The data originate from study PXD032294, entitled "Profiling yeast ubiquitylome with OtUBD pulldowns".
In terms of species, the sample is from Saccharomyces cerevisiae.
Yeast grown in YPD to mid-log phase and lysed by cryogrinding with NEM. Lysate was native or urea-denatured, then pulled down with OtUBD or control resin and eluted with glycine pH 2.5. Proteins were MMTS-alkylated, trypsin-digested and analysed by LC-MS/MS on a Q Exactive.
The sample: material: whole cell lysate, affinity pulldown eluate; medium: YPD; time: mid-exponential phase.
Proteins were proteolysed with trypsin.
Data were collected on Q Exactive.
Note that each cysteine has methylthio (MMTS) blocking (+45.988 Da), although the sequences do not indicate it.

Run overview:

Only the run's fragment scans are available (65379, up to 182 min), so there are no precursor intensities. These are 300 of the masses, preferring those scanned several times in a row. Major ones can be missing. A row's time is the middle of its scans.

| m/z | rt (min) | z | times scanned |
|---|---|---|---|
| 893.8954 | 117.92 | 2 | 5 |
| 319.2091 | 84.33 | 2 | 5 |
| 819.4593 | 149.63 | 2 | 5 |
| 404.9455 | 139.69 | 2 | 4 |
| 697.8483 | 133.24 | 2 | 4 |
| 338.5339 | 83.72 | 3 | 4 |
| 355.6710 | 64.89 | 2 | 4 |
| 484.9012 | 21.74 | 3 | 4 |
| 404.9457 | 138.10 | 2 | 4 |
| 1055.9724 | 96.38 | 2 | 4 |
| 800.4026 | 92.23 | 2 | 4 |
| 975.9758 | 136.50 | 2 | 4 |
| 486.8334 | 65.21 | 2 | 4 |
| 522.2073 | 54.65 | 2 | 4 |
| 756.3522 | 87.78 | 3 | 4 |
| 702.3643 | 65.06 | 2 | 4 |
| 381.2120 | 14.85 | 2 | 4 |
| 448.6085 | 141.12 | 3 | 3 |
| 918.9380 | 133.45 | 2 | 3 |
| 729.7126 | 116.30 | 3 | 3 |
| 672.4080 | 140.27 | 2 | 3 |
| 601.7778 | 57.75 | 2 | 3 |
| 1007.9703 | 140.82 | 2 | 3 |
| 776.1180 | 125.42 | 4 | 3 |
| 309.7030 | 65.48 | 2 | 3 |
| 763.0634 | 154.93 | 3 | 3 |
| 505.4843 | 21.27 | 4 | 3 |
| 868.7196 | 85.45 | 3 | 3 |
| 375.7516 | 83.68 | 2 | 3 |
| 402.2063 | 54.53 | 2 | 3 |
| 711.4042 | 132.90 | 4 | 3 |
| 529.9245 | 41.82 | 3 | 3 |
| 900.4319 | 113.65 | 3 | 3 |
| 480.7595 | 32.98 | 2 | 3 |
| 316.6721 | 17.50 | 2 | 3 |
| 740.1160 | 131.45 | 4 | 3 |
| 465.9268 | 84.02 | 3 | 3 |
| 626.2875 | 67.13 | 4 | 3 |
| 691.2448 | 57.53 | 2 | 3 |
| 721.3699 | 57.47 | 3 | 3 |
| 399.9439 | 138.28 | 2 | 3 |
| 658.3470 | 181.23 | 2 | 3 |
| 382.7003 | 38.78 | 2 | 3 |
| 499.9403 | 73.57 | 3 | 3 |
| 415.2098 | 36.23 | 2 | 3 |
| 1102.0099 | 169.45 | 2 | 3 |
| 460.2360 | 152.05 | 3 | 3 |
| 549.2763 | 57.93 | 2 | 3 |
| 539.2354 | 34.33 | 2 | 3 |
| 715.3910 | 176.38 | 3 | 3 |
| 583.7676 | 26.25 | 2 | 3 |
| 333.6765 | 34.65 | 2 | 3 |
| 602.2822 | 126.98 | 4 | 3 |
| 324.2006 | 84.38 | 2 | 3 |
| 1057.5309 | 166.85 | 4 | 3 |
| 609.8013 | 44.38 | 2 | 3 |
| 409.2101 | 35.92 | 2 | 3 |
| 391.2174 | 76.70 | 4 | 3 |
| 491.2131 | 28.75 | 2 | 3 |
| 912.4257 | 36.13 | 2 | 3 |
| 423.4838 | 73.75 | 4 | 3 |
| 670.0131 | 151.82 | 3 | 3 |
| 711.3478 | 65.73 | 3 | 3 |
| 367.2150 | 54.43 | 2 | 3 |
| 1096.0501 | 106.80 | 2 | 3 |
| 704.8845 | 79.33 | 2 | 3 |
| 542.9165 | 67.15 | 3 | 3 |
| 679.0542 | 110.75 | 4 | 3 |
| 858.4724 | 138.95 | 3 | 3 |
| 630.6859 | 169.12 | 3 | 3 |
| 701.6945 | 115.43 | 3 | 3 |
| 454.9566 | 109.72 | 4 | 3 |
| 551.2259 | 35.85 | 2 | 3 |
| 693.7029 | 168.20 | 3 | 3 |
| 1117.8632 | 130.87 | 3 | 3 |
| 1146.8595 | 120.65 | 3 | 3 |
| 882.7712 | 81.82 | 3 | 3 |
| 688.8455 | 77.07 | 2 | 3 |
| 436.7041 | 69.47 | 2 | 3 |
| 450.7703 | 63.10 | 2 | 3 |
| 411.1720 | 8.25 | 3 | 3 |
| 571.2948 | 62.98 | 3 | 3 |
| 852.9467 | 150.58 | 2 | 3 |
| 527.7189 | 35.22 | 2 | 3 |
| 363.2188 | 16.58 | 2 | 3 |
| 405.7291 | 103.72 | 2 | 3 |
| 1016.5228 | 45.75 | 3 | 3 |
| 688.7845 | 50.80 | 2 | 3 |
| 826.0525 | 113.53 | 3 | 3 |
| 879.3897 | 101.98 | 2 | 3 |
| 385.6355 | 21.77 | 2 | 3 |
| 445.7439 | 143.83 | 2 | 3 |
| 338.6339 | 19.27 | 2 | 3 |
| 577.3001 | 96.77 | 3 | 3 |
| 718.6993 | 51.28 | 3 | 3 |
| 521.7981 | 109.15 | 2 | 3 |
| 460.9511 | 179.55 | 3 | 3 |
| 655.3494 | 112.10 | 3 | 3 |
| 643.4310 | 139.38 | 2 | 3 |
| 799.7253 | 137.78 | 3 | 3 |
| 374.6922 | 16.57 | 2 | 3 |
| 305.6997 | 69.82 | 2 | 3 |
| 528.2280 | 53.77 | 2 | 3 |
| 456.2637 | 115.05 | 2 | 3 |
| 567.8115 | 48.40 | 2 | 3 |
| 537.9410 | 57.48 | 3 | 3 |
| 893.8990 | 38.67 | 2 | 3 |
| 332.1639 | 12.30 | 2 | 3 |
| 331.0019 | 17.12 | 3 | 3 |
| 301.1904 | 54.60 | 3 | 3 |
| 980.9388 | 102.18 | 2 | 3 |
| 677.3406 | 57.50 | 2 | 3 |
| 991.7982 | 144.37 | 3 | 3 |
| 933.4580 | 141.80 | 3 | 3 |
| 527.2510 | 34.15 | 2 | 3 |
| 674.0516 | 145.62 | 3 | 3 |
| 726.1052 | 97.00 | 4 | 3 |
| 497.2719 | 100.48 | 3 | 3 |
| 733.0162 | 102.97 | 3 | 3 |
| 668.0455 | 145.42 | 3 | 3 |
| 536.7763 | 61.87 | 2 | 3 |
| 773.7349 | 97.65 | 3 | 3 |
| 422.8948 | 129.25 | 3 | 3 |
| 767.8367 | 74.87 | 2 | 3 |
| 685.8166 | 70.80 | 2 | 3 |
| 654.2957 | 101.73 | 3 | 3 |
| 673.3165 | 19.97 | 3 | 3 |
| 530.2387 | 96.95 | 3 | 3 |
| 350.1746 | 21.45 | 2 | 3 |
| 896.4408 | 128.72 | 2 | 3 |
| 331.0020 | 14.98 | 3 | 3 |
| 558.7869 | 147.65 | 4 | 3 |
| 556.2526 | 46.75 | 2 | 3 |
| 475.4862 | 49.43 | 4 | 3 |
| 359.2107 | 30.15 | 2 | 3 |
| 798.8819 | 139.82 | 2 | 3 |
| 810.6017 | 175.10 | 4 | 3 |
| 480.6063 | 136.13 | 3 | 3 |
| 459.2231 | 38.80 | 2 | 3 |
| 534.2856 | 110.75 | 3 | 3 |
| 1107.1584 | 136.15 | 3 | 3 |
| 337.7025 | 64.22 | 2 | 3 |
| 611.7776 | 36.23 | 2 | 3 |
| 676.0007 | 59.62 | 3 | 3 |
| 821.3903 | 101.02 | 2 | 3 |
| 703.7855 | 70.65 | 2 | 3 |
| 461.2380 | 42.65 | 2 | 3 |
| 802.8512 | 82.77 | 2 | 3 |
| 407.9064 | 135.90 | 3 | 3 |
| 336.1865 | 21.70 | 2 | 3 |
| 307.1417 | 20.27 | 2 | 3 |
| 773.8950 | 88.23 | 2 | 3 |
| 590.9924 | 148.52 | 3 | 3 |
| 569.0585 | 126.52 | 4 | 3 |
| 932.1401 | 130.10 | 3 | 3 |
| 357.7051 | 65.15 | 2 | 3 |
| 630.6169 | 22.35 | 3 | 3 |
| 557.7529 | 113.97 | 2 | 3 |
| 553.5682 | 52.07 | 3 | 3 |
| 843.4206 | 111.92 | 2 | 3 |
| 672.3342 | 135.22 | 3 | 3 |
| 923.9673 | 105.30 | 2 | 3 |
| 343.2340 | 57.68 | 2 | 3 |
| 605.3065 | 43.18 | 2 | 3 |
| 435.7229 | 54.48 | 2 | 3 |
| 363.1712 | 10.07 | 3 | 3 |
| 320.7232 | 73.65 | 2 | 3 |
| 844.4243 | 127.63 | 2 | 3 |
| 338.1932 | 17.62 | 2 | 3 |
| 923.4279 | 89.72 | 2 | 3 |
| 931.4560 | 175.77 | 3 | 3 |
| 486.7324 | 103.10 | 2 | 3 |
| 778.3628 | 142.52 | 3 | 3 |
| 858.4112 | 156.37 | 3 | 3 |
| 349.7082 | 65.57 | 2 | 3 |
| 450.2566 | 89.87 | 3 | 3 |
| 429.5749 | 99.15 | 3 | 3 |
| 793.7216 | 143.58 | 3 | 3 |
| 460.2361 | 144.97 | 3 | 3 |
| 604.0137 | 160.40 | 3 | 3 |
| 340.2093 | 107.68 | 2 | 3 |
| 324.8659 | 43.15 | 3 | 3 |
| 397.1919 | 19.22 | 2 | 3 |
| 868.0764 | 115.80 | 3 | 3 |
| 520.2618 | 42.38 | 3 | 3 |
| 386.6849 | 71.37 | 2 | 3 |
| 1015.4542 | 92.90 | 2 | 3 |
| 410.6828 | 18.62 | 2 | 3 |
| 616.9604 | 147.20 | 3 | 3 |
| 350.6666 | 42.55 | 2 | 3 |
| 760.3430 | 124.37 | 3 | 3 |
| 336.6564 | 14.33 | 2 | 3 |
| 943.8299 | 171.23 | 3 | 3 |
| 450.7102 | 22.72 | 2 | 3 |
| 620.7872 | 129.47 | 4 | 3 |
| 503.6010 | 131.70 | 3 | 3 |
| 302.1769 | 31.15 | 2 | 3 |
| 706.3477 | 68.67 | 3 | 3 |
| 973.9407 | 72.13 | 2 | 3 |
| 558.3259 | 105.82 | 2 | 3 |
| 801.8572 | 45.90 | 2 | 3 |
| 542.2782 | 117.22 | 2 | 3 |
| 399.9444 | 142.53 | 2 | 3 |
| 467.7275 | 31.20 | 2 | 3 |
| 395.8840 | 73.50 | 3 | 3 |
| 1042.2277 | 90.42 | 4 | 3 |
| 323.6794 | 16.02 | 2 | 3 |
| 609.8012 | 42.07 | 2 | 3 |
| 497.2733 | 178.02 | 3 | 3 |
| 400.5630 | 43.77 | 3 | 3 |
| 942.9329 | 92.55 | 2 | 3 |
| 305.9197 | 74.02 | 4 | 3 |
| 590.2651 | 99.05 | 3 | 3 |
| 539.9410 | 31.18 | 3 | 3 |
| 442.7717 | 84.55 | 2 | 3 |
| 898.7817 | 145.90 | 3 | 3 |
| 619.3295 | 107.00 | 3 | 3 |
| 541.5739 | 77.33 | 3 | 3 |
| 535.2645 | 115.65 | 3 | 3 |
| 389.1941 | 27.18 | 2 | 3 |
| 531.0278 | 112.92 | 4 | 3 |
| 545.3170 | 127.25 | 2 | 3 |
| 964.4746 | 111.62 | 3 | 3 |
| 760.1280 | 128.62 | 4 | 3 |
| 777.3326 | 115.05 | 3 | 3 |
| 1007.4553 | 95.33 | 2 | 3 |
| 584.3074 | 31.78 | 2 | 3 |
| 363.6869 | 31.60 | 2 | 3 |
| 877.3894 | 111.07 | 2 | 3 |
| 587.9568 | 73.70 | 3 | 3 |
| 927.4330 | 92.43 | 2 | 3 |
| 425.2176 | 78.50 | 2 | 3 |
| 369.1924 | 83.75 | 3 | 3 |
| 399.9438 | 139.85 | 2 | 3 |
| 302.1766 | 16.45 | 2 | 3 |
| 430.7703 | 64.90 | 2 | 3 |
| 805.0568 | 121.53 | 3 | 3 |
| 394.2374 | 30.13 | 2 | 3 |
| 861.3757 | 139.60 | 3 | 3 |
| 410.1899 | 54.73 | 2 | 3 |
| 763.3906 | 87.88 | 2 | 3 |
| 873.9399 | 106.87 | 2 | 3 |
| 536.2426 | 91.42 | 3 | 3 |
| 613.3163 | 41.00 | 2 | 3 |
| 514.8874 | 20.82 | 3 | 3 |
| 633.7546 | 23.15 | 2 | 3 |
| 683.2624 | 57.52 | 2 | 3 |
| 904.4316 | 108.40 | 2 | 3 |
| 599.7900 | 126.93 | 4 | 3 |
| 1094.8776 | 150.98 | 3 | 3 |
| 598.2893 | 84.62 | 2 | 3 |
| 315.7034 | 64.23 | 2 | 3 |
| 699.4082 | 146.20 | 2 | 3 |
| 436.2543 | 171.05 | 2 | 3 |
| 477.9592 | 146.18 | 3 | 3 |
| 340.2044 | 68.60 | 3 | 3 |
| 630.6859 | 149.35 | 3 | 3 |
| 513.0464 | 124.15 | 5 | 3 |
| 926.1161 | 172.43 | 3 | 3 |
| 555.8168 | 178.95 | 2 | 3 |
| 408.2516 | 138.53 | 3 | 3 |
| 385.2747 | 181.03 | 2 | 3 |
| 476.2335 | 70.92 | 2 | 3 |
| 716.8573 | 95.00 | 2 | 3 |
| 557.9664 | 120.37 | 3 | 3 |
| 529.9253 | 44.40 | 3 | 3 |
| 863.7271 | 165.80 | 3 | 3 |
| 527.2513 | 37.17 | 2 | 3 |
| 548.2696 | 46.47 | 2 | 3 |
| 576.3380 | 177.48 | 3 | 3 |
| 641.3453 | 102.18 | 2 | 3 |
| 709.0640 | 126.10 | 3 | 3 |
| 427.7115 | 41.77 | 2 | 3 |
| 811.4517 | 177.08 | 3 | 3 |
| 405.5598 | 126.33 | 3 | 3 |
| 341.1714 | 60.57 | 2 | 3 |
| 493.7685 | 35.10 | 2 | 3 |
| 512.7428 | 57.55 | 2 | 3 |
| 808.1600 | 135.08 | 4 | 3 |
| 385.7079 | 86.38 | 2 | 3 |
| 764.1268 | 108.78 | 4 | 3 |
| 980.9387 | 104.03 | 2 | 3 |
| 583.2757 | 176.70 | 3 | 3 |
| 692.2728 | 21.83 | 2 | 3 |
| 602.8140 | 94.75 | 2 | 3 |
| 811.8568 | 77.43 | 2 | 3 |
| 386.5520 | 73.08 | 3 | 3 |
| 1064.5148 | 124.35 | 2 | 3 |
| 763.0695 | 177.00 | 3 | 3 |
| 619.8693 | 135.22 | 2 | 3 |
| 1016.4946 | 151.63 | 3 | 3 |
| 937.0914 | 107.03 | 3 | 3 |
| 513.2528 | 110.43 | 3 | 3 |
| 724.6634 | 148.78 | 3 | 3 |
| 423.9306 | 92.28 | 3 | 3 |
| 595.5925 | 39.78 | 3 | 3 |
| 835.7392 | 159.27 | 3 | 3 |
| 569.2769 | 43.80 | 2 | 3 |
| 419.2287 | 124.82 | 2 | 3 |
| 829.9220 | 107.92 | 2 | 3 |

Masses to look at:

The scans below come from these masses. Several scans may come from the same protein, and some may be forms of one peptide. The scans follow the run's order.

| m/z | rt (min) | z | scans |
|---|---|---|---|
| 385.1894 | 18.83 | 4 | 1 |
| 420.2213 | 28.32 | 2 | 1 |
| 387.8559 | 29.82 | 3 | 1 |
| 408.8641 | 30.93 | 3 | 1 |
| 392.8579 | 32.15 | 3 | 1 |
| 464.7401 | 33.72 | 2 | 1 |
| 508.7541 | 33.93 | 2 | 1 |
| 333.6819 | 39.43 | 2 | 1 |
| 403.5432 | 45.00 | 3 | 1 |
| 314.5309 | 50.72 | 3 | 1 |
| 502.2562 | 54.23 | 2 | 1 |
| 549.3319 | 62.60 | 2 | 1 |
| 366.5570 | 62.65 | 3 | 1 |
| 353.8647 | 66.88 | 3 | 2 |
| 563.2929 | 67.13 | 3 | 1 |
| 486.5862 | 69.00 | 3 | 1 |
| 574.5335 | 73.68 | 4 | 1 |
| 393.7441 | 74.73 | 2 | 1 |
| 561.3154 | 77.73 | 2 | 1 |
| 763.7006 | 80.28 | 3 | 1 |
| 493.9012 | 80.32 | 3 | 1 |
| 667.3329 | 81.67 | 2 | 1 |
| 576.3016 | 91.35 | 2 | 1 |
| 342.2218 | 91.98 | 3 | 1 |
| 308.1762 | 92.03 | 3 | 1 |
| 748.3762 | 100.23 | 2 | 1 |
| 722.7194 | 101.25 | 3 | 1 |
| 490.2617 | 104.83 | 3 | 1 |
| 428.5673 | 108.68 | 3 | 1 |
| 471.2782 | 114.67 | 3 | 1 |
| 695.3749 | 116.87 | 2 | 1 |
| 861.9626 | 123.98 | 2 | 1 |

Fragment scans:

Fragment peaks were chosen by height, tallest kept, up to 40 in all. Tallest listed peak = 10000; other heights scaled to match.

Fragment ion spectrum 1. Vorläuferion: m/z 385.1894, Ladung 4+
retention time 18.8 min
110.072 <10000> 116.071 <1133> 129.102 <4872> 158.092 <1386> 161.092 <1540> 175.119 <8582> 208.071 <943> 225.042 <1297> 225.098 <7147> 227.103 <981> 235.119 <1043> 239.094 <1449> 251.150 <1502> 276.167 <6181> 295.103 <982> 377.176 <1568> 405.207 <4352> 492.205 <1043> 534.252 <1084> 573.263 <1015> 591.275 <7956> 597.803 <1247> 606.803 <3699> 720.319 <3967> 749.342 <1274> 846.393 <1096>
Best hit: TSHHLNKEGEETR
Est. probability: 99%
Peak identities:
ion	m/z
y1 +R	175.12
y2 +T	276.17
y3 +E	405.21
y4 +E	534.25
y5 +G	591.28
y6 +E	720.32
y10²⁺	606.80
y1-NH3	158.09
y5-H2O	573.26
y10-H2O²⁺	597.80
a2	161.09
SH internal	225.10
HL internal	251.15
imm(H)	110.07

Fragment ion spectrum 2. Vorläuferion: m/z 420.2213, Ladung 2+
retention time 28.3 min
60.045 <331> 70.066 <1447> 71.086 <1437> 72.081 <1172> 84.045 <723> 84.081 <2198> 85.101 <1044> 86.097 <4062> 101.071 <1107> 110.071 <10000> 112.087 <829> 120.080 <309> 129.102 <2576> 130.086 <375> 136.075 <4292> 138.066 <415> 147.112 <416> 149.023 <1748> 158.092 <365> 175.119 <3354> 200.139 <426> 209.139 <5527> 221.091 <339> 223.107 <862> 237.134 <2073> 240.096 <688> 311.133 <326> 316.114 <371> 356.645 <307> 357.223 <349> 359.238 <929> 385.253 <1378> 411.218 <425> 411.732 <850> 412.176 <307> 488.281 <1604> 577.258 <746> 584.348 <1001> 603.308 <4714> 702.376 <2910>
Best hit: HVDEAIR
Est. probability: 99%
Peak identities:
ion	m/z
y1 +R	175.12
y3 +AI	359.24
y4 +E	488.28
y5 +D	603.31
y6 +V	702.38
b2 +HV	237.13
y1-NH3	158.09
a2	209.14
prec-H2O²⁺	411.22
DEA internal	316.11
imm(V)	72.08
imm(E-H2O)	84.05
imm(L/I)	86.10
imm(H)	110.07
imm(R-NH3)	112.09

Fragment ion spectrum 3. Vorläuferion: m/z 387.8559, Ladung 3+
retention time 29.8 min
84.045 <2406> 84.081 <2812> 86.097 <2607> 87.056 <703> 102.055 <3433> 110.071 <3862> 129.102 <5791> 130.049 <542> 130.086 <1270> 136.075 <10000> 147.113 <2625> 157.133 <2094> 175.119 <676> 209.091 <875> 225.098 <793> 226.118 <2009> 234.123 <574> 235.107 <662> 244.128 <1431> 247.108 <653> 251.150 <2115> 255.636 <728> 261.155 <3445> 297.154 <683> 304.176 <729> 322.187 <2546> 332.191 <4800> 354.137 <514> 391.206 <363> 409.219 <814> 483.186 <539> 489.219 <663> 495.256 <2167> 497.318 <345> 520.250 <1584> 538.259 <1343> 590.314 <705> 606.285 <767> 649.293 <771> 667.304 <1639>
Best hit: ALHSEEYANK
Est. probability: 99%
Peak identities:
ion	m/z
y1 +K	147.11
y2 +N	261.16
y3 +A	332.19
y4 +Y	495.26
y8²⁺	489.22
b3 +ALH	322.19
b4 +S	409.22
b5 +E	538.26
b6 +E	667.30
y1-H2O	129.10
y1-NH3	130.09
y2-NH3	244.13
y5-H2O	606.29
b3-H2O	304.18
b4-H2O	391.21
b5-H2O	520.25
b6-H2O	649.29
a2	157.13
HS internal	225.10
YA internal	235.11
LH internal	251.15
HSE internal	354.14
HSEE internal	483.19
imm(E-H2O)	84.05
imm(K-NH3)	84.08
imm(L/I)	86.10
imm(N)	87.06
imm(E)	102.06
imm(H)	110.07
imm(Y)	136.08

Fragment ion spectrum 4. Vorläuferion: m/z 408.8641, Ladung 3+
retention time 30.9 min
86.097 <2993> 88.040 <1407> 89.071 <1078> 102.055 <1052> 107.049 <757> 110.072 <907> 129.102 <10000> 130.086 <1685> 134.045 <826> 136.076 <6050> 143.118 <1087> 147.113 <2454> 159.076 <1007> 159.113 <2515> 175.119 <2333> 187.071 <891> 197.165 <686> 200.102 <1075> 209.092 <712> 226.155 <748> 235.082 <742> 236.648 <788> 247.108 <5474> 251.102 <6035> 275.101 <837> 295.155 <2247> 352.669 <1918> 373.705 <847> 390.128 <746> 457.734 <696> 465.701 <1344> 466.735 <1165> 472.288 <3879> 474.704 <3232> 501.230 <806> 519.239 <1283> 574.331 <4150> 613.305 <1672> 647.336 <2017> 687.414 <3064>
Best hit: EYDAVKENEK
Est. probability: 99%
Peak identities:
ion	m/z
y1 +K	147.11
y4 +ENE	519.24
y5 +K	647.34
y6²⁺ +V	373.71
y8²⁺ +DA	466.74
y1-H2O	129.10
y1-NH3	130.09
y4-H2O	501.23
y8-H2O²⁺	457.73
b2-H2O	275.10
b3-H2O	390.13
a1	102.06
imm(D)	88.04
imm(Y)	136.08

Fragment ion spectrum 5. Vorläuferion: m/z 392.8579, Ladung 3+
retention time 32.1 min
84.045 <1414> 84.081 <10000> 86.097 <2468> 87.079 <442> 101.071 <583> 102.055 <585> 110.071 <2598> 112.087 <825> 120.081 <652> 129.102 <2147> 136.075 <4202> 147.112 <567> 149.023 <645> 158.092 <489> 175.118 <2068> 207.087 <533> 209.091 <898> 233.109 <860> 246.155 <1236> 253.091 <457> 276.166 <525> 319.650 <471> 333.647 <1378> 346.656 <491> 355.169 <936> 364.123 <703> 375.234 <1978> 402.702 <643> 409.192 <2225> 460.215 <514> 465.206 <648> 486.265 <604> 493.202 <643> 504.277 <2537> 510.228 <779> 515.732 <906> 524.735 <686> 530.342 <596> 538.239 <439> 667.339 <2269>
Best hit: KEDHYESLR
Est. probability: 99%
Peak identities:
ion	m/z
y1 +R	175.12
y3 +SL	375.23
y4 +E	504.28
y5 +Y	667.34
y6²⁺ +H	402.70
y7²⁺ +D	460.22
y8²⁺ +E	524.74
b4	510.23
y1-NH3	158.09
y4-H2O	486.27
y8-H2O²⁺	515.73
b4-NH3	493.20
DH internal	253.09
imm(E-H2O)	84.05
imm(K-NH3)	84.08
imm(L/I)	86.10
imm(E)	102.06
imm(H)	110.07
imm(R-NH3)	112.09
imm(Y)	136.08

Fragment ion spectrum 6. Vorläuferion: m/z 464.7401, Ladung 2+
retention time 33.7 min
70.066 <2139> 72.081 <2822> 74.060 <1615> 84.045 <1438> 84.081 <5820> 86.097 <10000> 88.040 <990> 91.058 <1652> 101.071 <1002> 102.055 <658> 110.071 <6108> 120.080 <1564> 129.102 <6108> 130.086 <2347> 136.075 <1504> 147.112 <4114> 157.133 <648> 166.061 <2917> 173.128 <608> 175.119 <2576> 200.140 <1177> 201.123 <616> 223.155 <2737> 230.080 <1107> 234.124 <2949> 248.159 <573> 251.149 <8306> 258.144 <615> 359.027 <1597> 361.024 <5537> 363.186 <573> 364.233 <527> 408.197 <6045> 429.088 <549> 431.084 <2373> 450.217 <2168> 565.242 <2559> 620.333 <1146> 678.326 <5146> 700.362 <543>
Best hit: LHLDSSEK
Est. probability: 60%
Alternative assignments: LHIDSSEK, probability 35%
Peak identities for the first candidate:
ion	m/z
y1 +K	147.11
y3 +SE	363.19
y4 +S	450.22
y5 +D	565.24
y6 +L	678.33
y7²⁺ +H	408.20
b2 +LH	251.15
b3 +L	364.23
y1-H2O	129.10
y1-NH3	130.09
y2-H2O	258.14
a2	223.16
imm(E-H2O)	84.05
imm(K-NH3)	84.08
imm(L/I)	86.10
imm(D)	88.04
imm(E)	102.06
imm(H)	110.07

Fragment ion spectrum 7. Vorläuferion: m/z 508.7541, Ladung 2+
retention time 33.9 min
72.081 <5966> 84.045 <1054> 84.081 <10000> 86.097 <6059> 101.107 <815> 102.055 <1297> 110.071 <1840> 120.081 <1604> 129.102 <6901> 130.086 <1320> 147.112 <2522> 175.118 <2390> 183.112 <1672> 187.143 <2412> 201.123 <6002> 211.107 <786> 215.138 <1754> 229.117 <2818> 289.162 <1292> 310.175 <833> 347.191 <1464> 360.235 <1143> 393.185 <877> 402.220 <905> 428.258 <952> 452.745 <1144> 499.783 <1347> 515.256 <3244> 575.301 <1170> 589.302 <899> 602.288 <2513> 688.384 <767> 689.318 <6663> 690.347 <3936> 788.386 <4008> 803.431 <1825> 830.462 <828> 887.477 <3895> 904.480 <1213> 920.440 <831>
Best hit: EVVSSPENR
Est. probability: 99%
Peak identities:
ion	m/z
y1 +R	175.12
y2 +N	289.16
y4 +PE	515.26
y5 +S	602.29
y6 +S	689.32
y7 +V	788.39
b2 +EV	229.12
b2-H2O	211.11
b3-H2O	310.18
a1	102.06
a2	201.12
imm(V)	72.08
imm(E-H2O)	84.05

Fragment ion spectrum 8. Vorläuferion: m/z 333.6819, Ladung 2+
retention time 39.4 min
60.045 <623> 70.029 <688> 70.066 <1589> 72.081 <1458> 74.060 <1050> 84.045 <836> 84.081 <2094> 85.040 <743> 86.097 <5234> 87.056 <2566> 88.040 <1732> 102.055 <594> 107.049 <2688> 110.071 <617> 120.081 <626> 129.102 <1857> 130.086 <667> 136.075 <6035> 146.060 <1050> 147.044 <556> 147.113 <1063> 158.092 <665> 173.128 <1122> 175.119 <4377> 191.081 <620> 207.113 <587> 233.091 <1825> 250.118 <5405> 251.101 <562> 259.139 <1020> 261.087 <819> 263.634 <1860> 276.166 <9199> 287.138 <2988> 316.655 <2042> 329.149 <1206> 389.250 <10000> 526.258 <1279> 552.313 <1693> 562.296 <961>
Best hit: no peptide assigned

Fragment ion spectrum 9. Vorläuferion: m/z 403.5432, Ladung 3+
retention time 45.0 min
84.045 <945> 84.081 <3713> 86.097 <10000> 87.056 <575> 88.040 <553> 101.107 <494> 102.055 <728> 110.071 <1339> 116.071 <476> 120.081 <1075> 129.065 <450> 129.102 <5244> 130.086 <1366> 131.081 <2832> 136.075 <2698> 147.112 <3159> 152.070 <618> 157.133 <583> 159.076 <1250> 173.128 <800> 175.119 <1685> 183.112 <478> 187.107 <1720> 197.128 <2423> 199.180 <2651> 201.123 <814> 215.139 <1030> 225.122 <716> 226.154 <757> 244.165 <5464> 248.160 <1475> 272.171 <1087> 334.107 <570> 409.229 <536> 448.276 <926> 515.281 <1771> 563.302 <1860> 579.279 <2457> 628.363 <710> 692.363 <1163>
Best hit: SAIKDYATDPK
Est. probability: 90%
Peak identities:
ion	m/z
y1 +K	147.11
y2 +P	244.17
b2 +SA	159.08
b5 +IKD	515.28
y1-H2O	129.10
y1-NH3	130.09
y2-H2O	226.15
a2	131.08
imm(K-NH3)	84.08
imm(L/I)	86.10
imm(D)	88.04
imm(K)	101.11
imm(Y)	136.08

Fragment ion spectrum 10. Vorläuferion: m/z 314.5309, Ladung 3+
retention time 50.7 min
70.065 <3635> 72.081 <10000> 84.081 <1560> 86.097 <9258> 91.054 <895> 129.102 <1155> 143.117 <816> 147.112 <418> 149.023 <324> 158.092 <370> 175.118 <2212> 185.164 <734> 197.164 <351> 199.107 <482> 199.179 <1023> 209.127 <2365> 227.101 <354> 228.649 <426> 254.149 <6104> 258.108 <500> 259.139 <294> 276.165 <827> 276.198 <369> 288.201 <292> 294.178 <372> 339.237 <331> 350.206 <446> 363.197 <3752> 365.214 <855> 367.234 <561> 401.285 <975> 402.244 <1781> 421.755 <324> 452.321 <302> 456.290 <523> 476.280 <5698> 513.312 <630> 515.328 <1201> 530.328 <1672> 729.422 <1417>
Best hit: VIVLGEGVR
Est. probability: 90%
Peak identities:
ion	m/z
y1 +R	175.12
y5²⁺	259.14
y7 +VL	729.42
y7²⁺	365.21
y8²⁺ +I	421.76
y1-NH3	158.09
a2	185.16
imm(V)	72.08
imm(L/I)	86.10

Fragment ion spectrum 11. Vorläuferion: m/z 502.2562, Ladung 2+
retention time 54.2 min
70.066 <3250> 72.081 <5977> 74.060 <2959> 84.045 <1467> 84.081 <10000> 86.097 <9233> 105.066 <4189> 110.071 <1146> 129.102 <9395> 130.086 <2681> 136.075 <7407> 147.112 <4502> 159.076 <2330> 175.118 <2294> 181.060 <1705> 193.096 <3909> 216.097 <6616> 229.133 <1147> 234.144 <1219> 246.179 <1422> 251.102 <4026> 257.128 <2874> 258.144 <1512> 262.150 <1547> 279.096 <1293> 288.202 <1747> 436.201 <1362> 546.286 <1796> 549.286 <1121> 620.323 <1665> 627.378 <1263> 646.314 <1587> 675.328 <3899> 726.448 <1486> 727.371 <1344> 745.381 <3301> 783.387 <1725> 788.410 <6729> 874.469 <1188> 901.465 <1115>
Best hit: SQIEEEIR
Est. probability: 99%
Peak identities:
ion	m/z
y1 +R	175.12
y2 +I	288.20
y4 +EE	546.29
y5 +E	675.33
y6 +I	788.41
b2 +SQ	216.10
imm(E-H2O)	84.05
imm(L/I)	86.10

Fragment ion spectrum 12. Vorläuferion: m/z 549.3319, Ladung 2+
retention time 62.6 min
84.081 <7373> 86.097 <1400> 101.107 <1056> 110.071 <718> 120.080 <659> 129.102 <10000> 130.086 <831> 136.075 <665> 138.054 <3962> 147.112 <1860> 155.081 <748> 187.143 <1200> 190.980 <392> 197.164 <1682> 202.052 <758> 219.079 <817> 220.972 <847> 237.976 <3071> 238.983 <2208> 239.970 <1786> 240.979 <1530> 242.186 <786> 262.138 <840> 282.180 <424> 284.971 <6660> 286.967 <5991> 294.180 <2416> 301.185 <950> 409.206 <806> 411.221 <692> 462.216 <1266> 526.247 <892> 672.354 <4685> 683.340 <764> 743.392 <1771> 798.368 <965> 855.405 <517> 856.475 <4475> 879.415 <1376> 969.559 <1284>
Best hit: KILAPLAEDK
Est. probability: 99%
Peak identities:
ion	m/z
y1 +K	147.11
y2 +D	262.14
y4 +AE	462.22
y6 +PL	672.35
y7 +A	743.39
y8 +L	856.48
y9 +I	969.56
b2 +KI	242.19
y1-H2O	129.10
y1-NH3	130.09
a1	101.11
LAP internal	282.18
PLAE internal	411.22
PLAED internal	526.25
imm(K-NH3)	84.08
imm(L/I)	86.10

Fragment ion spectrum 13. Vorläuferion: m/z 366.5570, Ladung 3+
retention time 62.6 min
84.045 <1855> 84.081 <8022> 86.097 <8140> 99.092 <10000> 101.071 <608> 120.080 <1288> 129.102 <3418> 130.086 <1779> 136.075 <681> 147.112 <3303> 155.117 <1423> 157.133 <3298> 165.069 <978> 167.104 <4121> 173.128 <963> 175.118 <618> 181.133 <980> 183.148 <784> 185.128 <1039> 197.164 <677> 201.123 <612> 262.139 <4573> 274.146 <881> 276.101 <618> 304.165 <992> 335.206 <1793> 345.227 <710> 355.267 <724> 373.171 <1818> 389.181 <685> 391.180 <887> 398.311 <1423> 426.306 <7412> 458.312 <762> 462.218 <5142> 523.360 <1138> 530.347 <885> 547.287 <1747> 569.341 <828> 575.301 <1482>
The same neutral mass as scan 12, at another charge and at about the same time. Shared peaks include scan 12's y1, y2 and y4.
Best hit: KILAPLAEDK
Est. probability: 99%
Peak identities:
ion	m/z
y1 +K	147.11
y2 +D	262.14
y3 +E	391.18
y4 +A	462.22
y5 +L	575.30
b3 +KIL	355.27
b4 +A	426.31
b5 +P	523.36
y1-H2O	129.10
y1-NH3	130.09
y3-H2O	373.17
a4	398.31
LA-CO internal	157.13
LA internal	185.13
imm(E-H2O)	84.05
imm(K-NH3)	84.08
imm(L/I)	86.10

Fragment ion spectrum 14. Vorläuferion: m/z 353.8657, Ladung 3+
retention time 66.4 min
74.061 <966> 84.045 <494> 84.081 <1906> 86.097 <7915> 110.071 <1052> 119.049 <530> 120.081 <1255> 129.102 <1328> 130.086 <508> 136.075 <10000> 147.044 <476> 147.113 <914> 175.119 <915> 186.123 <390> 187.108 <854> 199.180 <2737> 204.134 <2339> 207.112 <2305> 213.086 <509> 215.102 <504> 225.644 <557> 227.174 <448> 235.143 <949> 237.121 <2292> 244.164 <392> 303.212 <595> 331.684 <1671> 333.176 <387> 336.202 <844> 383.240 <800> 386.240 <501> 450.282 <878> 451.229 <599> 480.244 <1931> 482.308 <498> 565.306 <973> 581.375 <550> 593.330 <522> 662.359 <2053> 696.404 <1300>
Best hit: TYVDVVHVK
Est. probability: 99%
Peak identities:
ion	m/z
y1 +K	147.11
y1²⁺	74.06
y3 +HV	383.24
y4 +V	482.31
y5 +V	581.38
y6 +D	696.40
y1-H2O	129.10
y1-NH3	130.09
a2	237.12
VVH internal	336.20
DVVH internal	451.23
imm(K-NH3)	84.08
imm(H)	110.07
imm(Y)	136.08

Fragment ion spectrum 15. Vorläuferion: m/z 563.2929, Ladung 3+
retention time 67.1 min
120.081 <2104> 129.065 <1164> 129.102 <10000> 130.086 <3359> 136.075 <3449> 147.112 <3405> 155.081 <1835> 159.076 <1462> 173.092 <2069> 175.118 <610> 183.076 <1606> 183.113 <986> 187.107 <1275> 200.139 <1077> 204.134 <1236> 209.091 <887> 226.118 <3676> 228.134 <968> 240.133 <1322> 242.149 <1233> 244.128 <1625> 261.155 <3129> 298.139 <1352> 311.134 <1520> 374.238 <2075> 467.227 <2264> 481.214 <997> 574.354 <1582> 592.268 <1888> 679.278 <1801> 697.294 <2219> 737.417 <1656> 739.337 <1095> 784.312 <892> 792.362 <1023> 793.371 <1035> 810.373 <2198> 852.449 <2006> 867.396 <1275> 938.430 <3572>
Best hit: EAQKLEHDYSILNK
Est. probability: 90%
Peak identities:
ion	m/z
y1 +K	147.11
y2 +N	261.16
y3 +L	374.24
y5 +SI	574.35
y6 +Y	737.42
y7 +D	852.45
y1-H2O	129.10
y1-NH3	130.09
y2-NH3	244.13
b2-H2O	183.08
b3-H2O	311.13
b8-H2O²⁺	467.23
b10-H2O²⁺	592.27
a2	173.09
LN-CO internal	200.14
LN internal	228.13
imm(Y)	136.08

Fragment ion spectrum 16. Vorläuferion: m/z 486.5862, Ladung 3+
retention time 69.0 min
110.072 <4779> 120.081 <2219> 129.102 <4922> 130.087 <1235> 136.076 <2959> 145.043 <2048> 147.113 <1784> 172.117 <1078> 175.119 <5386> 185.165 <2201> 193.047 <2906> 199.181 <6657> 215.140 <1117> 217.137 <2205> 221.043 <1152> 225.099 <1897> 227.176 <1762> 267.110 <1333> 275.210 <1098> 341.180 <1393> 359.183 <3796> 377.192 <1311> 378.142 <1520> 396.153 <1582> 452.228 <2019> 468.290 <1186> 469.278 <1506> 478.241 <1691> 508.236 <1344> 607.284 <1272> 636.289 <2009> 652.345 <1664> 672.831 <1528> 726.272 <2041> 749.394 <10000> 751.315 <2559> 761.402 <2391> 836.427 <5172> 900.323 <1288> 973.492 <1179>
Best hit: LLEEHSPSLYNR
Est. probability: 99%
Peak identities:
ion	m/z
y1 +R	175.12
y3 +YN	452.23
y5 +SL	652.35
y6 +P	749.39
y7 +S	836.43
y8 +H	973.49
y11²⁺ +LEE	672.83
b2 +LL	227.18
y8-H2O²⁺	478.24
y10-H2O²⁺	607.28
a2	199.18
HS internal	225.10
EH internal	267.11
EEH-H2O internal	378.14
EEH internal	396.15
imm(H)	110.07
imm(Y)	136.08

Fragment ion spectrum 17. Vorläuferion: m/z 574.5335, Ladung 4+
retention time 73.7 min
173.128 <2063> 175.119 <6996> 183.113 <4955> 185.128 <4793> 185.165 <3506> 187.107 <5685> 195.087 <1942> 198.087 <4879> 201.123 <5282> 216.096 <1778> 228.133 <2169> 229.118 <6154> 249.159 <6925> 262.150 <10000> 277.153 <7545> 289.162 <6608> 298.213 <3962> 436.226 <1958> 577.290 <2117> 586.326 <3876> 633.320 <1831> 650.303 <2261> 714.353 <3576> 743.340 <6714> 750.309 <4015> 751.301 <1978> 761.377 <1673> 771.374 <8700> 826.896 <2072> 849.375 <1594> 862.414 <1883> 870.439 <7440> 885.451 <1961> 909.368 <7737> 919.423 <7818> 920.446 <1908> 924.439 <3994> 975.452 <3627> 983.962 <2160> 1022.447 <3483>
Best hit: LDVQNAEAERDKYQEESLR as its M+2 isotope
Est. probability: 90%
Peak identities:
ion	m/z
y1 +R	175.12
y5	633.32
y6 +Q	761.38
y7 +Y	924.44
y13²⁺	826.90
y14²⁺ +A	862.41
b2 +LD	229.12
a2	201.12

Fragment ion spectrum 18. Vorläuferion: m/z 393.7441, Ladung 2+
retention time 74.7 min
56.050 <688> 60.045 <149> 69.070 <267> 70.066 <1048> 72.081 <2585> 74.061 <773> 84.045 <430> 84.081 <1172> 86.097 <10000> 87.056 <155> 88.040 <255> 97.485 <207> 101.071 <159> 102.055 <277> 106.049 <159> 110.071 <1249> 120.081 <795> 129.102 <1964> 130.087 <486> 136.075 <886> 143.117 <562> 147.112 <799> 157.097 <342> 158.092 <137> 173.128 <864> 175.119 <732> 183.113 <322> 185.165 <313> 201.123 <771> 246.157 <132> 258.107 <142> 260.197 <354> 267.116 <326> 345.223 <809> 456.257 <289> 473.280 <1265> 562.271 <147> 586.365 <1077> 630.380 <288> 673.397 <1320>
Best hit: LSIQGIR
Est. probability: 99%
Peak identities:
ion	m/z
y1 +R	175.12
y3 +GI	345.22
y4 +Q	473.28
y5 +I	586.37
y6 +S	673.40
b2 +LS	201.12
y1-NH3	158.09
y4-NH3	456.26
b2-H2O	183.11
a2	173.13
imm(S)	60.05
imm(Q-NH3)	84.05
imm(L/I)	86.10
imm(Q)	101.07

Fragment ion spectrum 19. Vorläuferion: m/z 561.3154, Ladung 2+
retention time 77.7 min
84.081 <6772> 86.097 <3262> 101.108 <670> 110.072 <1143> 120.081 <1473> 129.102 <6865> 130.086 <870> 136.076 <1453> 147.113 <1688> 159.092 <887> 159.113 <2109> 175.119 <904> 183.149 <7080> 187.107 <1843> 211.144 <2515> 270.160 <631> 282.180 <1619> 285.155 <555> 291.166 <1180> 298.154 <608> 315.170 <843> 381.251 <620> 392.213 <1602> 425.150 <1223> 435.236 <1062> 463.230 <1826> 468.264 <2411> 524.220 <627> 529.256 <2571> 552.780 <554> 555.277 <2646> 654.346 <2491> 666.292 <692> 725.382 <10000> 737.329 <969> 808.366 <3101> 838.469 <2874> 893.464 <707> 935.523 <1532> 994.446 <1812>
Best hit: VSPIAVYTSGK
Est. probability: 99%
Peak identities:
ion	m/z
y1 +K	147.11
y3 +SG	291.17
y4 +T	392.21
y5 +Y	555.28
y6 +V	654.35
y7 +A	725.38
y8 +I	838.47
y9 +P	935.52
y9²⁺	468.26
b2 +VS	187.11
y1-H2O	129.10
y1-NH3	130.09
a2	159.11
PI-CO internal	183.15
PI internal	211.14
PIA internal	282.18
PIAV internal	381.25
imm(K-NH3)	84.08
imm(L/I)	86.10
imm(K)	101.11
imm(Y)	136.08

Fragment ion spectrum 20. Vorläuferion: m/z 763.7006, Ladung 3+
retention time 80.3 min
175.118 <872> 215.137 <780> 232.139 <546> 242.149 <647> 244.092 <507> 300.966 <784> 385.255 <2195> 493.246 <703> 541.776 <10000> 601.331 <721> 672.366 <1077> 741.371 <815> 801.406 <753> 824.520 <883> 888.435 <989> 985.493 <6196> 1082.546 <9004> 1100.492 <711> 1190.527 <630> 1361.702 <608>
Best hit: SGVNTLDTSSSSAPPSEASEPLR
Est. probability: 90%
Peak identities:
ion	m/z
y1 +R	175.12
y3 +PL	385.26
y5 +SE	601.33
y6 +A	672.37
y7 +E	801.41
y8 +S	888.44
y9 +P	985.49
y9²⁺	493.25
y10 +P	1082.55
y10²⁺	541.78
TL internal	215.14

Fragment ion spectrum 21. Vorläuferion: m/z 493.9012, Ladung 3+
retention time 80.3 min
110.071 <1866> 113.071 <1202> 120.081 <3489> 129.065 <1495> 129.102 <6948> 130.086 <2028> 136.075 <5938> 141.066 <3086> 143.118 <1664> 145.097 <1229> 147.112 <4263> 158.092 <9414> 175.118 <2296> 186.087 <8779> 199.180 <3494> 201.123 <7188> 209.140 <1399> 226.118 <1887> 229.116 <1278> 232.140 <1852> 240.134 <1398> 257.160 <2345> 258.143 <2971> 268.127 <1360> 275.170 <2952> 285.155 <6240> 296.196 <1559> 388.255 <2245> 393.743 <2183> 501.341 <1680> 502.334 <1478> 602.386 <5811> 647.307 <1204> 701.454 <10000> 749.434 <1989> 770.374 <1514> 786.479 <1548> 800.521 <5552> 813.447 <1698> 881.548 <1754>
Best hit: DLEM(ox)ELVDKDEK
Est. probability: 60%
Peak identities:
ion	m/z
y1 +K	147.11
b2 +DL	229.12
y1-H2O	129.10
y1-NH3	130.09
y2-H2O	258.14
a2	201.12

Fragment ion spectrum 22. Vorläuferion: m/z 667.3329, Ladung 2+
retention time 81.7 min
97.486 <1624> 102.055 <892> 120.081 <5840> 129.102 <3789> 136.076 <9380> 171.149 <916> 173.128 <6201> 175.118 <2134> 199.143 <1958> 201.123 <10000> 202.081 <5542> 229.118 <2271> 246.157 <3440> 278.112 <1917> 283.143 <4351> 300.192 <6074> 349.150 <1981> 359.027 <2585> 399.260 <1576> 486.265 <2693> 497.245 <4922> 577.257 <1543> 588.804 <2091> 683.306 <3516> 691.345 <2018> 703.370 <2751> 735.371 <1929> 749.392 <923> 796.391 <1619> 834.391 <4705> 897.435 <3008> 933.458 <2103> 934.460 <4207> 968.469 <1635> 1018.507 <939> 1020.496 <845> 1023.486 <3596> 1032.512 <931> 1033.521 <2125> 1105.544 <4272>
Best hit: VESSDIQEALSR
Est. probability: 90%
Peak identities:
ion	m/z
y1 +R	175.12
y6	703.37
y9 +SDI	1018.51
y10 +S	1105.54
b2 +VE	229.12
a2	201.12
imm(E)	102.06

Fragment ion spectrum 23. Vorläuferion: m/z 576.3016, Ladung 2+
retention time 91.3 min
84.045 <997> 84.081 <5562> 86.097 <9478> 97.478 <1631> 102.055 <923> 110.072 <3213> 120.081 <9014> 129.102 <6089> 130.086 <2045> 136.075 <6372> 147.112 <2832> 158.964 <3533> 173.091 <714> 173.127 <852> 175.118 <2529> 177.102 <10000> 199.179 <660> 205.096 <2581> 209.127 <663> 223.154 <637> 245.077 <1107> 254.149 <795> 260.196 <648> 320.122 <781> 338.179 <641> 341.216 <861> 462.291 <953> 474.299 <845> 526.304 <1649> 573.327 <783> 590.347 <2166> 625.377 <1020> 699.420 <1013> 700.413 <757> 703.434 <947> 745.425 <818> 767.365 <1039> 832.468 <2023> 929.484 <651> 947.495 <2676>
Best hit: GFDELQTTIK
Est. probability: 99%
Peak identities:
ion	m/z
y1 +K	147.11
y2 +I	260.20
y4 +TT	462.29
y5 +Q	590.35
y6 +L	703.43
y7 +E	832.47
y8 +D	947.50
b2 +GF	205.10
b3 +D	320.12
y1-H2O	129.10
y1-NH3	130.09
y5-NH3	573.33
y8-H2O	929.48
a2	177.10
DE internal	245.08
imm(E-H2O)	84.05
imm(K-NH3)	84.08
imm(L/I)	86.10
imm(E)	102.06
imm(F)	120.08

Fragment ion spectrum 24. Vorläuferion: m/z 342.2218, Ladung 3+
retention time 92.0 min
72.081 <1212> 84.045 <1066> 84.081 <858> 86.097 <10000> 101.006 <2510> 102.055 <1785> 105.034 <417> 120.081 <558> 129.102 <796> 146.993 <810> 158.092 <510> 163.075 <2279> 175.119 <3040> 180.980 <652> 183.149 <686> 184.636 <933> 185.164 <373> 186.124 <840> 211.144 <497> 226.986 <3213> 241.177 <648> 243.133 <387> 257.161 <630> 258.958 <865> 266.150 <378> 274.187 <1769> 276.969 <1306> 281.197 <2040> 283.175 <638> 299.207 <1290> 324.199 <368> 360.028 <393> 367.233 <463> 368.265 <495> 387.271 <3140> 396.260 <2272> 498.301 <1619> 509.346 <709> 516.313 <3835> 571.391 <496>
Best hit: GKLPIELVR
Est. probability: 99%
Peak identities:
ion	m/z
y1 +R	175.12
y2 +V	274.19
y3 +L	387.27
y4 +E	516.31
b2 +GK	186.12
b3 +L	299.21
b4 +P	396.26
b5 +I	509.35
y1-NH3	158.09
y2-NH3	257.16
y4-H2O	498.30
b3-H2O	281.20
b7-H2O²⁺	367.23
a4	368.27
LP-CO internal	183.15
LP internal	211.14
IE internal	243.13
imm(V)	72.08
imm(E-H2O)	84.05
imm(K-NH3)	84.08
imm(L/I)	86.10
imm(E)	102.06

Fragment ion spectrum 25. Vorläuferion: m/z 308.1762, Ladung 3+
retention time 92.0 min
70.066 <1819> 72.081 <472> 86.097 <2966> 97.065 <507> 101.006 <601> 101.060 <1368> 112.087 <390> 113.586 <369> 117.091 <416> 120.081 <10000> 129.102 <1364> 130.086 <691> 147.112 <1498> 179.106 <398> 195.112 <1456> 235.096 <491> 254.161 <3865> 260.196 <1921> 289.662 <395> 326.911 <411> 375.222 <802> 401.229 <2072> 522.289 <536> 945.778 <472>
Best hit: RPFFDLK
Est. probability: 99%
Peak identities:
ion	m/z
y1 +K	147.11
y2 +L	260.20
y3 +D	375.22
y4 +F	522.29
b2 +RP	254.16
b3 +F	401.23
y1-H2O	129.10
y1-NH3	130.09
imm(P)	70.07
imm(L/I)	86.10
imm(R-NH3)	112.09
imm(F)	120.08

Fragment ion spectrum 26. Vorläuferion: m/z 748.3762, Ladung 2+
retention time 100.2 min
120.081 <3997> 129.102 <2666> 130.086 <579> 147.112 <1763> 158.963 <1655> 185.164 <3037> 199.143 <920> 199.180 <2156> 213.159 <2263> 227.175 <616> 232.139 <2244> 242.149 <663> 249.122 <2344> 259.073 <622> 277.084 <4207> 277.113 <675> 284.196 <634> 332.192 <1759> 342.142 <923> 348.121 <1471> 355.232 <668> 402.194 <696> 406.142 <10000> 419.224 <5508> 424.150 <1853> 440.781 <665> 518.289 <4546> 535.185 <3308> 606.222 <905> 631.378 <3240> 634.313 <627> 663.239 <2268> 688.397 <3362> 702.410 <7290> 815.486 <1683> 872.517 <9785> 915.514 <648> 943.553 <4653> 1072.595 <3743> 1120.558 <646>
Best hit: EFM(ox)EAGIAIVSNAK
Est. probability: 99%
Peak identities:
ion	m/z
y1 +K	147.11
y3 +NA	332.19
y4 +S	419.22
y5 +V	518.29
y6 +I	631.38
y7 +A	702.41
y8 +I	815.49
y9 +G	872.52
y10 +A	943.55
y11 +E	1072.60
b2 +EF	277.11
b3 +M(ox)	424.15
y1-H2O	129.10
y1-NH3	130.09
y4-NH3	402.19
b3-H2O	406.14
b4-H2O	535.19
b5-H2O	606.22
b6-H2O	663.24
a2	249.12
IV-CO internal	185.16
IV internal	213.16
AGI internal	242.15
M(ox)E-H2O internal	259.07
M(ox)E internal	277.08
AIV internal	284.20
M(ox)EA internal	348.12
GIAI internal	355.23
imm(F)	120.08

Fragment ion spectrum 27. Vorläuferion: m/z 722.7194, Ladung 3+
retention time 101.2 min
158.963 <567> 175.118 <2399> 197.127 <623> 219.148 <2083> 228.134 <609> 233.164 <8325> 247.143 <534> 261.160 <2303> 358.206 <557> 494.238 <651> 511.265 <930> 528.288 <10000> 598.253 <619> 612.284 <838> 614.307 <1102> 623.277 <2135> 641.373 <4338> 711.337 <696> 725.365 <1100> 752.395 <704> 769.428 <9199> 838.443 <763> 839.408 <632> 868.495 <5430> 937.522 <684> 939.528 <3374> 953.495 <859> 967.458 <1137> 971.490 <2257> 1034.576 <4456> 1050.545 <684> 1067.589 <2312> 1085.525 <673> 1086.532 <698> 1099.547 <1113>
Best hit: FISSTAHNLQQAVQLPQQR
Est. probability: 99%
Peak identities:
ion	m/z
y1 +R	175.12
y4 +PQQ	528.29
y5 +L	641.37
y6 +Q	769.43
y7 +V	868.50
y8 +A	939.53
y9 +Q	1067.59
y17²⁺	953.50
b2 +FI	261.16
b9	971.49
b10 +Q	1099.55
b11²⁺ +Q	614.31
y4-NH3	511.27
y6-NH3	752.40
a2	233.16
NL internal	228.13

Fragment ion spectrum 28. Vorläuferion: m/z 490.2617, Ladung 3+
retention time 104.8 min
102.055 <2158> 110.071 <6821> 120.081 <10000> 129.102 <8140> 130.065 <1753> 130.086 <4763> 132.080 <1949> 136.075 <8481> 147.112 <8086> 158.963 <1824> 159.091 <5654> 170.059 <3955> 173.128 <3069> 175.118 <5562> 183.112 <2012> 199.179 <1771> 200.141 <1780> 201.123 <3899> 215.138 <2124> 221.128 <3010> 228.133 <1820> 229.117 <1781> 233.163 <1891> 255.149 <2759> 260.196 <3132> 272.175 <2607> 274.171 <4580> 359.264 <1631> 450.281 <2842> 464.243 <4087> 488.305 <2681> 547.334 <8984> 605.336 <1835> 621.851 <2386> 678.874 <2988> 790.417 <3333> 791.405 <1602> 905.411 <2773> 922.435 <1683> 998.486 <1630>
Best hit: WLLEHGADPFKR
Est. probability: 90%
Peak identities:
ion	m/z
y1 +R	175.12
y3 +FK	450.28
y4 +P	547.33
y4²⁺	274.17
y7 +GAD	790.42
y8²⁺ +H	464.24
b8	922.44
a2	272.18
imm(E)	102.06
imm(H)	110.07
imm(F)	120.08
imm(W)	159.09

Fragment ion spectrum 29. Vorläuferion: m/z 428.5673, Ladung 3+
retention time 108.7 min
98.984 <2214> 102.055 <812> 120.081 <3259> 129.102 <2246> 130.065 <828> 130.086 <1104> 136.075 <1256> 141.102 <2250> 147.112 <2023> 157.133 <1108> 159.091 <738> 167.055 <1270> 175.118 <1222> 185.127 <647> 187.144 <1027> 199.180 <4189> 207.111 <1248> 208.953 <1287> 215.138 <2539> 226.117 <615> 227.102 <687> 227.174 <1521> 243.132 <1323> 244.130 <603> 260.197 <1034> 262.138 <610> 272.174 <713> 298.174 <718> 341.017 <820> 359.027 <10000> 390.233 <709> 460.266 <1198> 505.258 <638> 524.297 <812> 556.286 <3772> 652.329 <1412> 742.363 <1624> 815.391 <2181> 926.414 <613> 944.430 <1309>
Best hit: ILLEYFDKDK
Est. probability: 99%
Peak identities:
ion	m/z
y1 +K	147.11
y2 +D	262.14
y3 +K	390.23
y4 +D	505.26
y5 +F	652.33
y6 +Y	815.39
y7 +E	944.43
b2 +IL	227.17
y1-H2O	129.10
y1-NH3	130.09
y2-H2O	244.13
y7-H2O	926.41
a2	199.18
imm(E)	102.06
imm(F)	120.08
imm(Y)	136.08

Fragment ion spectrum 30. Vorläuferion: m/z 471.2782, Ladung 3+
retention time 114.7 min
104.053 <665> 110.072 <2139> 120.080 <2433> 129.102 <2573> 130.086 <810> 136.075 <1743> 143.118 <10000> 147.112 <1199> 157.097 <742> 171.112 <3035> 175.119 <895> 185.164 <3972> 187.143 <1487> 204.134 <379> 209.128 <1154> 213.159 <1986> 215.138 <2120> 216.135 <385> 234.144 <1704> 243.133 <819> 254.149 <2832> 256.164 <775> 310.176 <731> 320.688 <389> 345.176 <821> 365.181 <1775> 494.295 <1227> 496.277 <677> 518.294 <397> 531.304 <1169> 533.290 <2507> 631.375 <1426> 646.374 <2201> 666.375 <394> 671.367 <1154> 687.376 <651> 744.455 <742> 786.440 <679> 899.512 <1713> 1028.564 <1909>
Best hit: RLNFHLLETIR
Est. probability: 90%
Peak identities:
ion	m/z
y1 +R	175.12
y4 +ETI	518.29
y5 +L	631.38
y6 +L	744.46
b4	531.30
imm(H)	110.07
imm(F)	120.08

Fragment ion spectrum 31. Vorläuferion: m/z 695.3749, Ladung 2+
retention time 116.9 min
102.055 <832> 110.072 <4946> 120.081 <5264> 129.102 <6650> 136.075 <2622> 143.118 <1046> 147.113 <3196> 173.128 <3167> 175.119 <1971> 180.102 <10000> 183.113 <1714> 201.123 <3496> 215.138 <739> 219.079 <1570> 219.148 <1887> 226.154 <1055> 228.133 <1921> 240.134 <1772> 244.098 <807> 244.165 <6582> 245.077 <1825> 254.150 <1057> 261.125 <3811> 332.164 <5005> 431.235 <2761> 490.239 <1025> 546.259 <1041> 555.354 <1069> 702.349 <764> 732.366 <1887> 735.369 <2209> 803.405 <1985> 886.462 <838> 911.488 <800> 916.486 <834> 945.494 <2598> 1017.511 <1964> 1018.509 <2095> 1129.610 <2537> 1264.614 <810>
Best hit: IM(ox)ALFENPTIPK
Est. probability: 99%
Peak identities:
ion	m/z
y1 +K	147.11
y2 +P	244.17
y5 +PTI	555.35
y8 +FEN	945.49
y10 +AL	1129.61
b2 +IM(ox)	261.13
b3 +A	332.16
y1-H2O	129.10
y2-H2O	226.15
imm(E)	102.06
imm(F)	120.08

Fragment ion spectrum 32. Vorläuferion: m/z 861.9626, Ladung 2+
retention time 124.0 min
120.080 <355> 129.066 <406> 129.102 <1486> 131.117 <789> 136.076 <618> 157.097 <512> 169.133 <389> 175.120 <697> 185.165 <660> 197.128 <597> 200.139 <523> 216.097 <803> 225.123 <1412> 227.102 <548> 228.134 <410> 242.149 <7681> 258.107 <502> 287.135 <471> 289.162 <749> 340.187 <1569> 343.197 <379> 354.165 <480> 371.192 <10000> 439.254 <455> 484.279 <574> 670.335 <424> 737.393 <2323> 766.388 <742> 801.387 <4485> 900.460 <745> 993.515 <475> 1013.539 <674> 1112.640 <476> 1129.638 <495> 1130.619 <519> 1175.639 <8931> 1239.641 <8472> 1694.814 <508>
Best hit: LQEIPELVPVGEM(ox)PR
Est. probability: 99%
Peak identities:
ion	m/z
y1 +R	175.12
y7	801.39
y8 +V	900.46
y9 +L	1013.54
y11 +PE	1239.64
b2 +LQ	242.15
b3 +E	371.19
b4 +I	484.28
y7-CH4SO	737.39
y11-CH4SO	1175.64
b2-NH3	225.12
b3-NH3	354.17
a3	343.20
VG-CO internal	129.10
VG internal	157.10
VP-CO internal	169.13
VP internal	197.13
PE internal	227.10
QE internal	258.11
EIP internal	340.19
PELV internal	439.25

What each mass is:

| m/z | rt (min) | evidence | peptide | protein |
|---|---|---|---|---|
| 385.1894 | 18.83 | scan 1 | TSHHLNKEGEETR | GYP5 |
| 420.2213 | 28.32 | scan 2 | HVDEAIR | MCM5 |
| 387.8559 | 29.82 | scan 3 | ALHSEEYANK | SEC62 |
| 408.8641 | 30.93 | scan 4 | EYDAVKENEK | GYP5 |
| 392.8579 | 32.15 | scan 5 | KEDHYESLR | GYP5 |
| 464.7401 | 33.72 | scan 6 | LHLDSSEK (I or L uncertain) | SWH1 (or a close relative) |
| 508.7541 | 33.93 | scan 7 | EVVSSPENR | GYP5 |
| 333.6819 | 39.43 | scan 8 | unknown | - |
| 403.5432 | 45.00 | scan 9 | SAIKDYATDPK | MCM4 |
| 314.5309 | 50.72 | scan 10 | VIVLGEGVR | MCM4 |
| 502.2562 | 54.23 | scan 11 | SQIEEEIR | GYP5 |
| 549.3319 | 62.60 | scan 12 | KILAPLAEDK | HOM2 |
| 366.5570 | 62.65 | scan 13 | KILAPLAEDK | HOM2 |
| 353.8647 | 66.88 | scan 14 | TYVDVVHVK | MCM4 |
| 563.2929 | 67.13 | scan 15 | EAQKLEHDYSILNK | GYP5 |
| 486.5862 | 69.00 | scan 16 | LLEEHSPSLYNR | GYP5 |
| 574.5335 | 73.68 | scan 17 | LDVQNAEAERDKYQEESLR as its M+2 isotope | RAD50 |
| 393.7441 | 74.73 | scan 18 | LSIQGIR | RAD50 |
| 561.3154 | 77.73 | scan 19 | VSPIAVYTSGK | MCM5 |
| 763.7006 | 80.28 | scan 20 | SGVNTLDTSSSSAPPSEASEPLR | MCM4 |
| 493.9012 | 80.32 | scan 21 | DLEM(ox)ELVDKDEK (uncertain) | SWH1, if the peptide is right |
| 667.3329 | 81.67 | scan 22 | VESSDIQEALSR | MCM4 |
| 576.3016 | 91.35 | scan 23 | GFDELQTTIK | RAD50 |
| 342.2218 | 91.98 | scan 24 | GKLPIELVR | SWH1 |
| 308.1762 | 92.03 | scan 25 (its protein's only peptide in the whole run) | RPFFDLK | PDP3 (rests on one peptide) |
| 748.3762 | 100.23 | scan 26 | EFM(ox)EAGIAIVSNAK | HOM2 |
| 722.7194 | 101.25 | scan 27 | FISSTAHNLQQAVQLPQQR | APM3 |
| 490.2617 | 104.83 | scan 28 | WLLEHGADPFKR | SWH1 |
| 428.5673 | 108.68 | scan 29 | ILLEYFDKDK | APM3 |
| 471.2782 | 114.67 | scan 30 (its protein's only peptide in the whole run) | RLNFHLLETIR | RIT1 (rests on one peptide) |
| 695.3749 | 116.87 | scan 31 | IM(ox)ALFENPTIPK | THP3 |
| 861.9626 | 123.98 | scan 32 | LQEIPELVPVGEM(ox)PR | MCM5 |

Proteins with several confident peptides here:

- Scans 1, 4, 5, 7, 11, 15 and 16: 7 peptides of GTPase-activating protein GYP5 (GYP5, Q12344). These scans cover residues 137-146, 153-161, 369-381, 579-590, 737-745, 754-767 and 802-809 of its 894 residues.
- Scans 2, 19 and 32: 3 peptides of Minichromosome maintenance protein 5 (MCM5, P29496). These scans cover residues 258-272, 432-442 and 676-682 of its 775 residues.
- Scans 6, 24 and 28: 3 peptides of Oxysterol-binding protein homolog 1 (SWH1, P35845). These scans cover residues 215-226, 230-238 and 335-342 of its 1188 residues. 1 of the peptides could also come from a close relative. Scan 21 may belong here too.
- Scans 9, 10, 14, 20 and 22: 5 peptides of DNA replication licensing factor MCM4 (MCM4, P30665). These scans cover residues 156-178, 459-467, 831-841, 898-909 and 916-924 of its 933 residues.
- Scans 12, 13 and 26: 2 peptides of Aspartate-semialdehyde dehydrogenase (HOM2, P13663). These scans cover residues 96-109 and 221-230 of its 365 residues.
- Scans 17, 18 and 23: 3 peptides of DNA repair protein RAD50 (RAD50, P12753). These scans cover residues 7-13, 976-985 and 1048-1066 of its 1312 residues.
- Scans 27 and 29: 2 peptides of AP-3 complex subunit mu (APM3, P38153). These scans cover residues 99-108 and 158-176 of its 483 residues.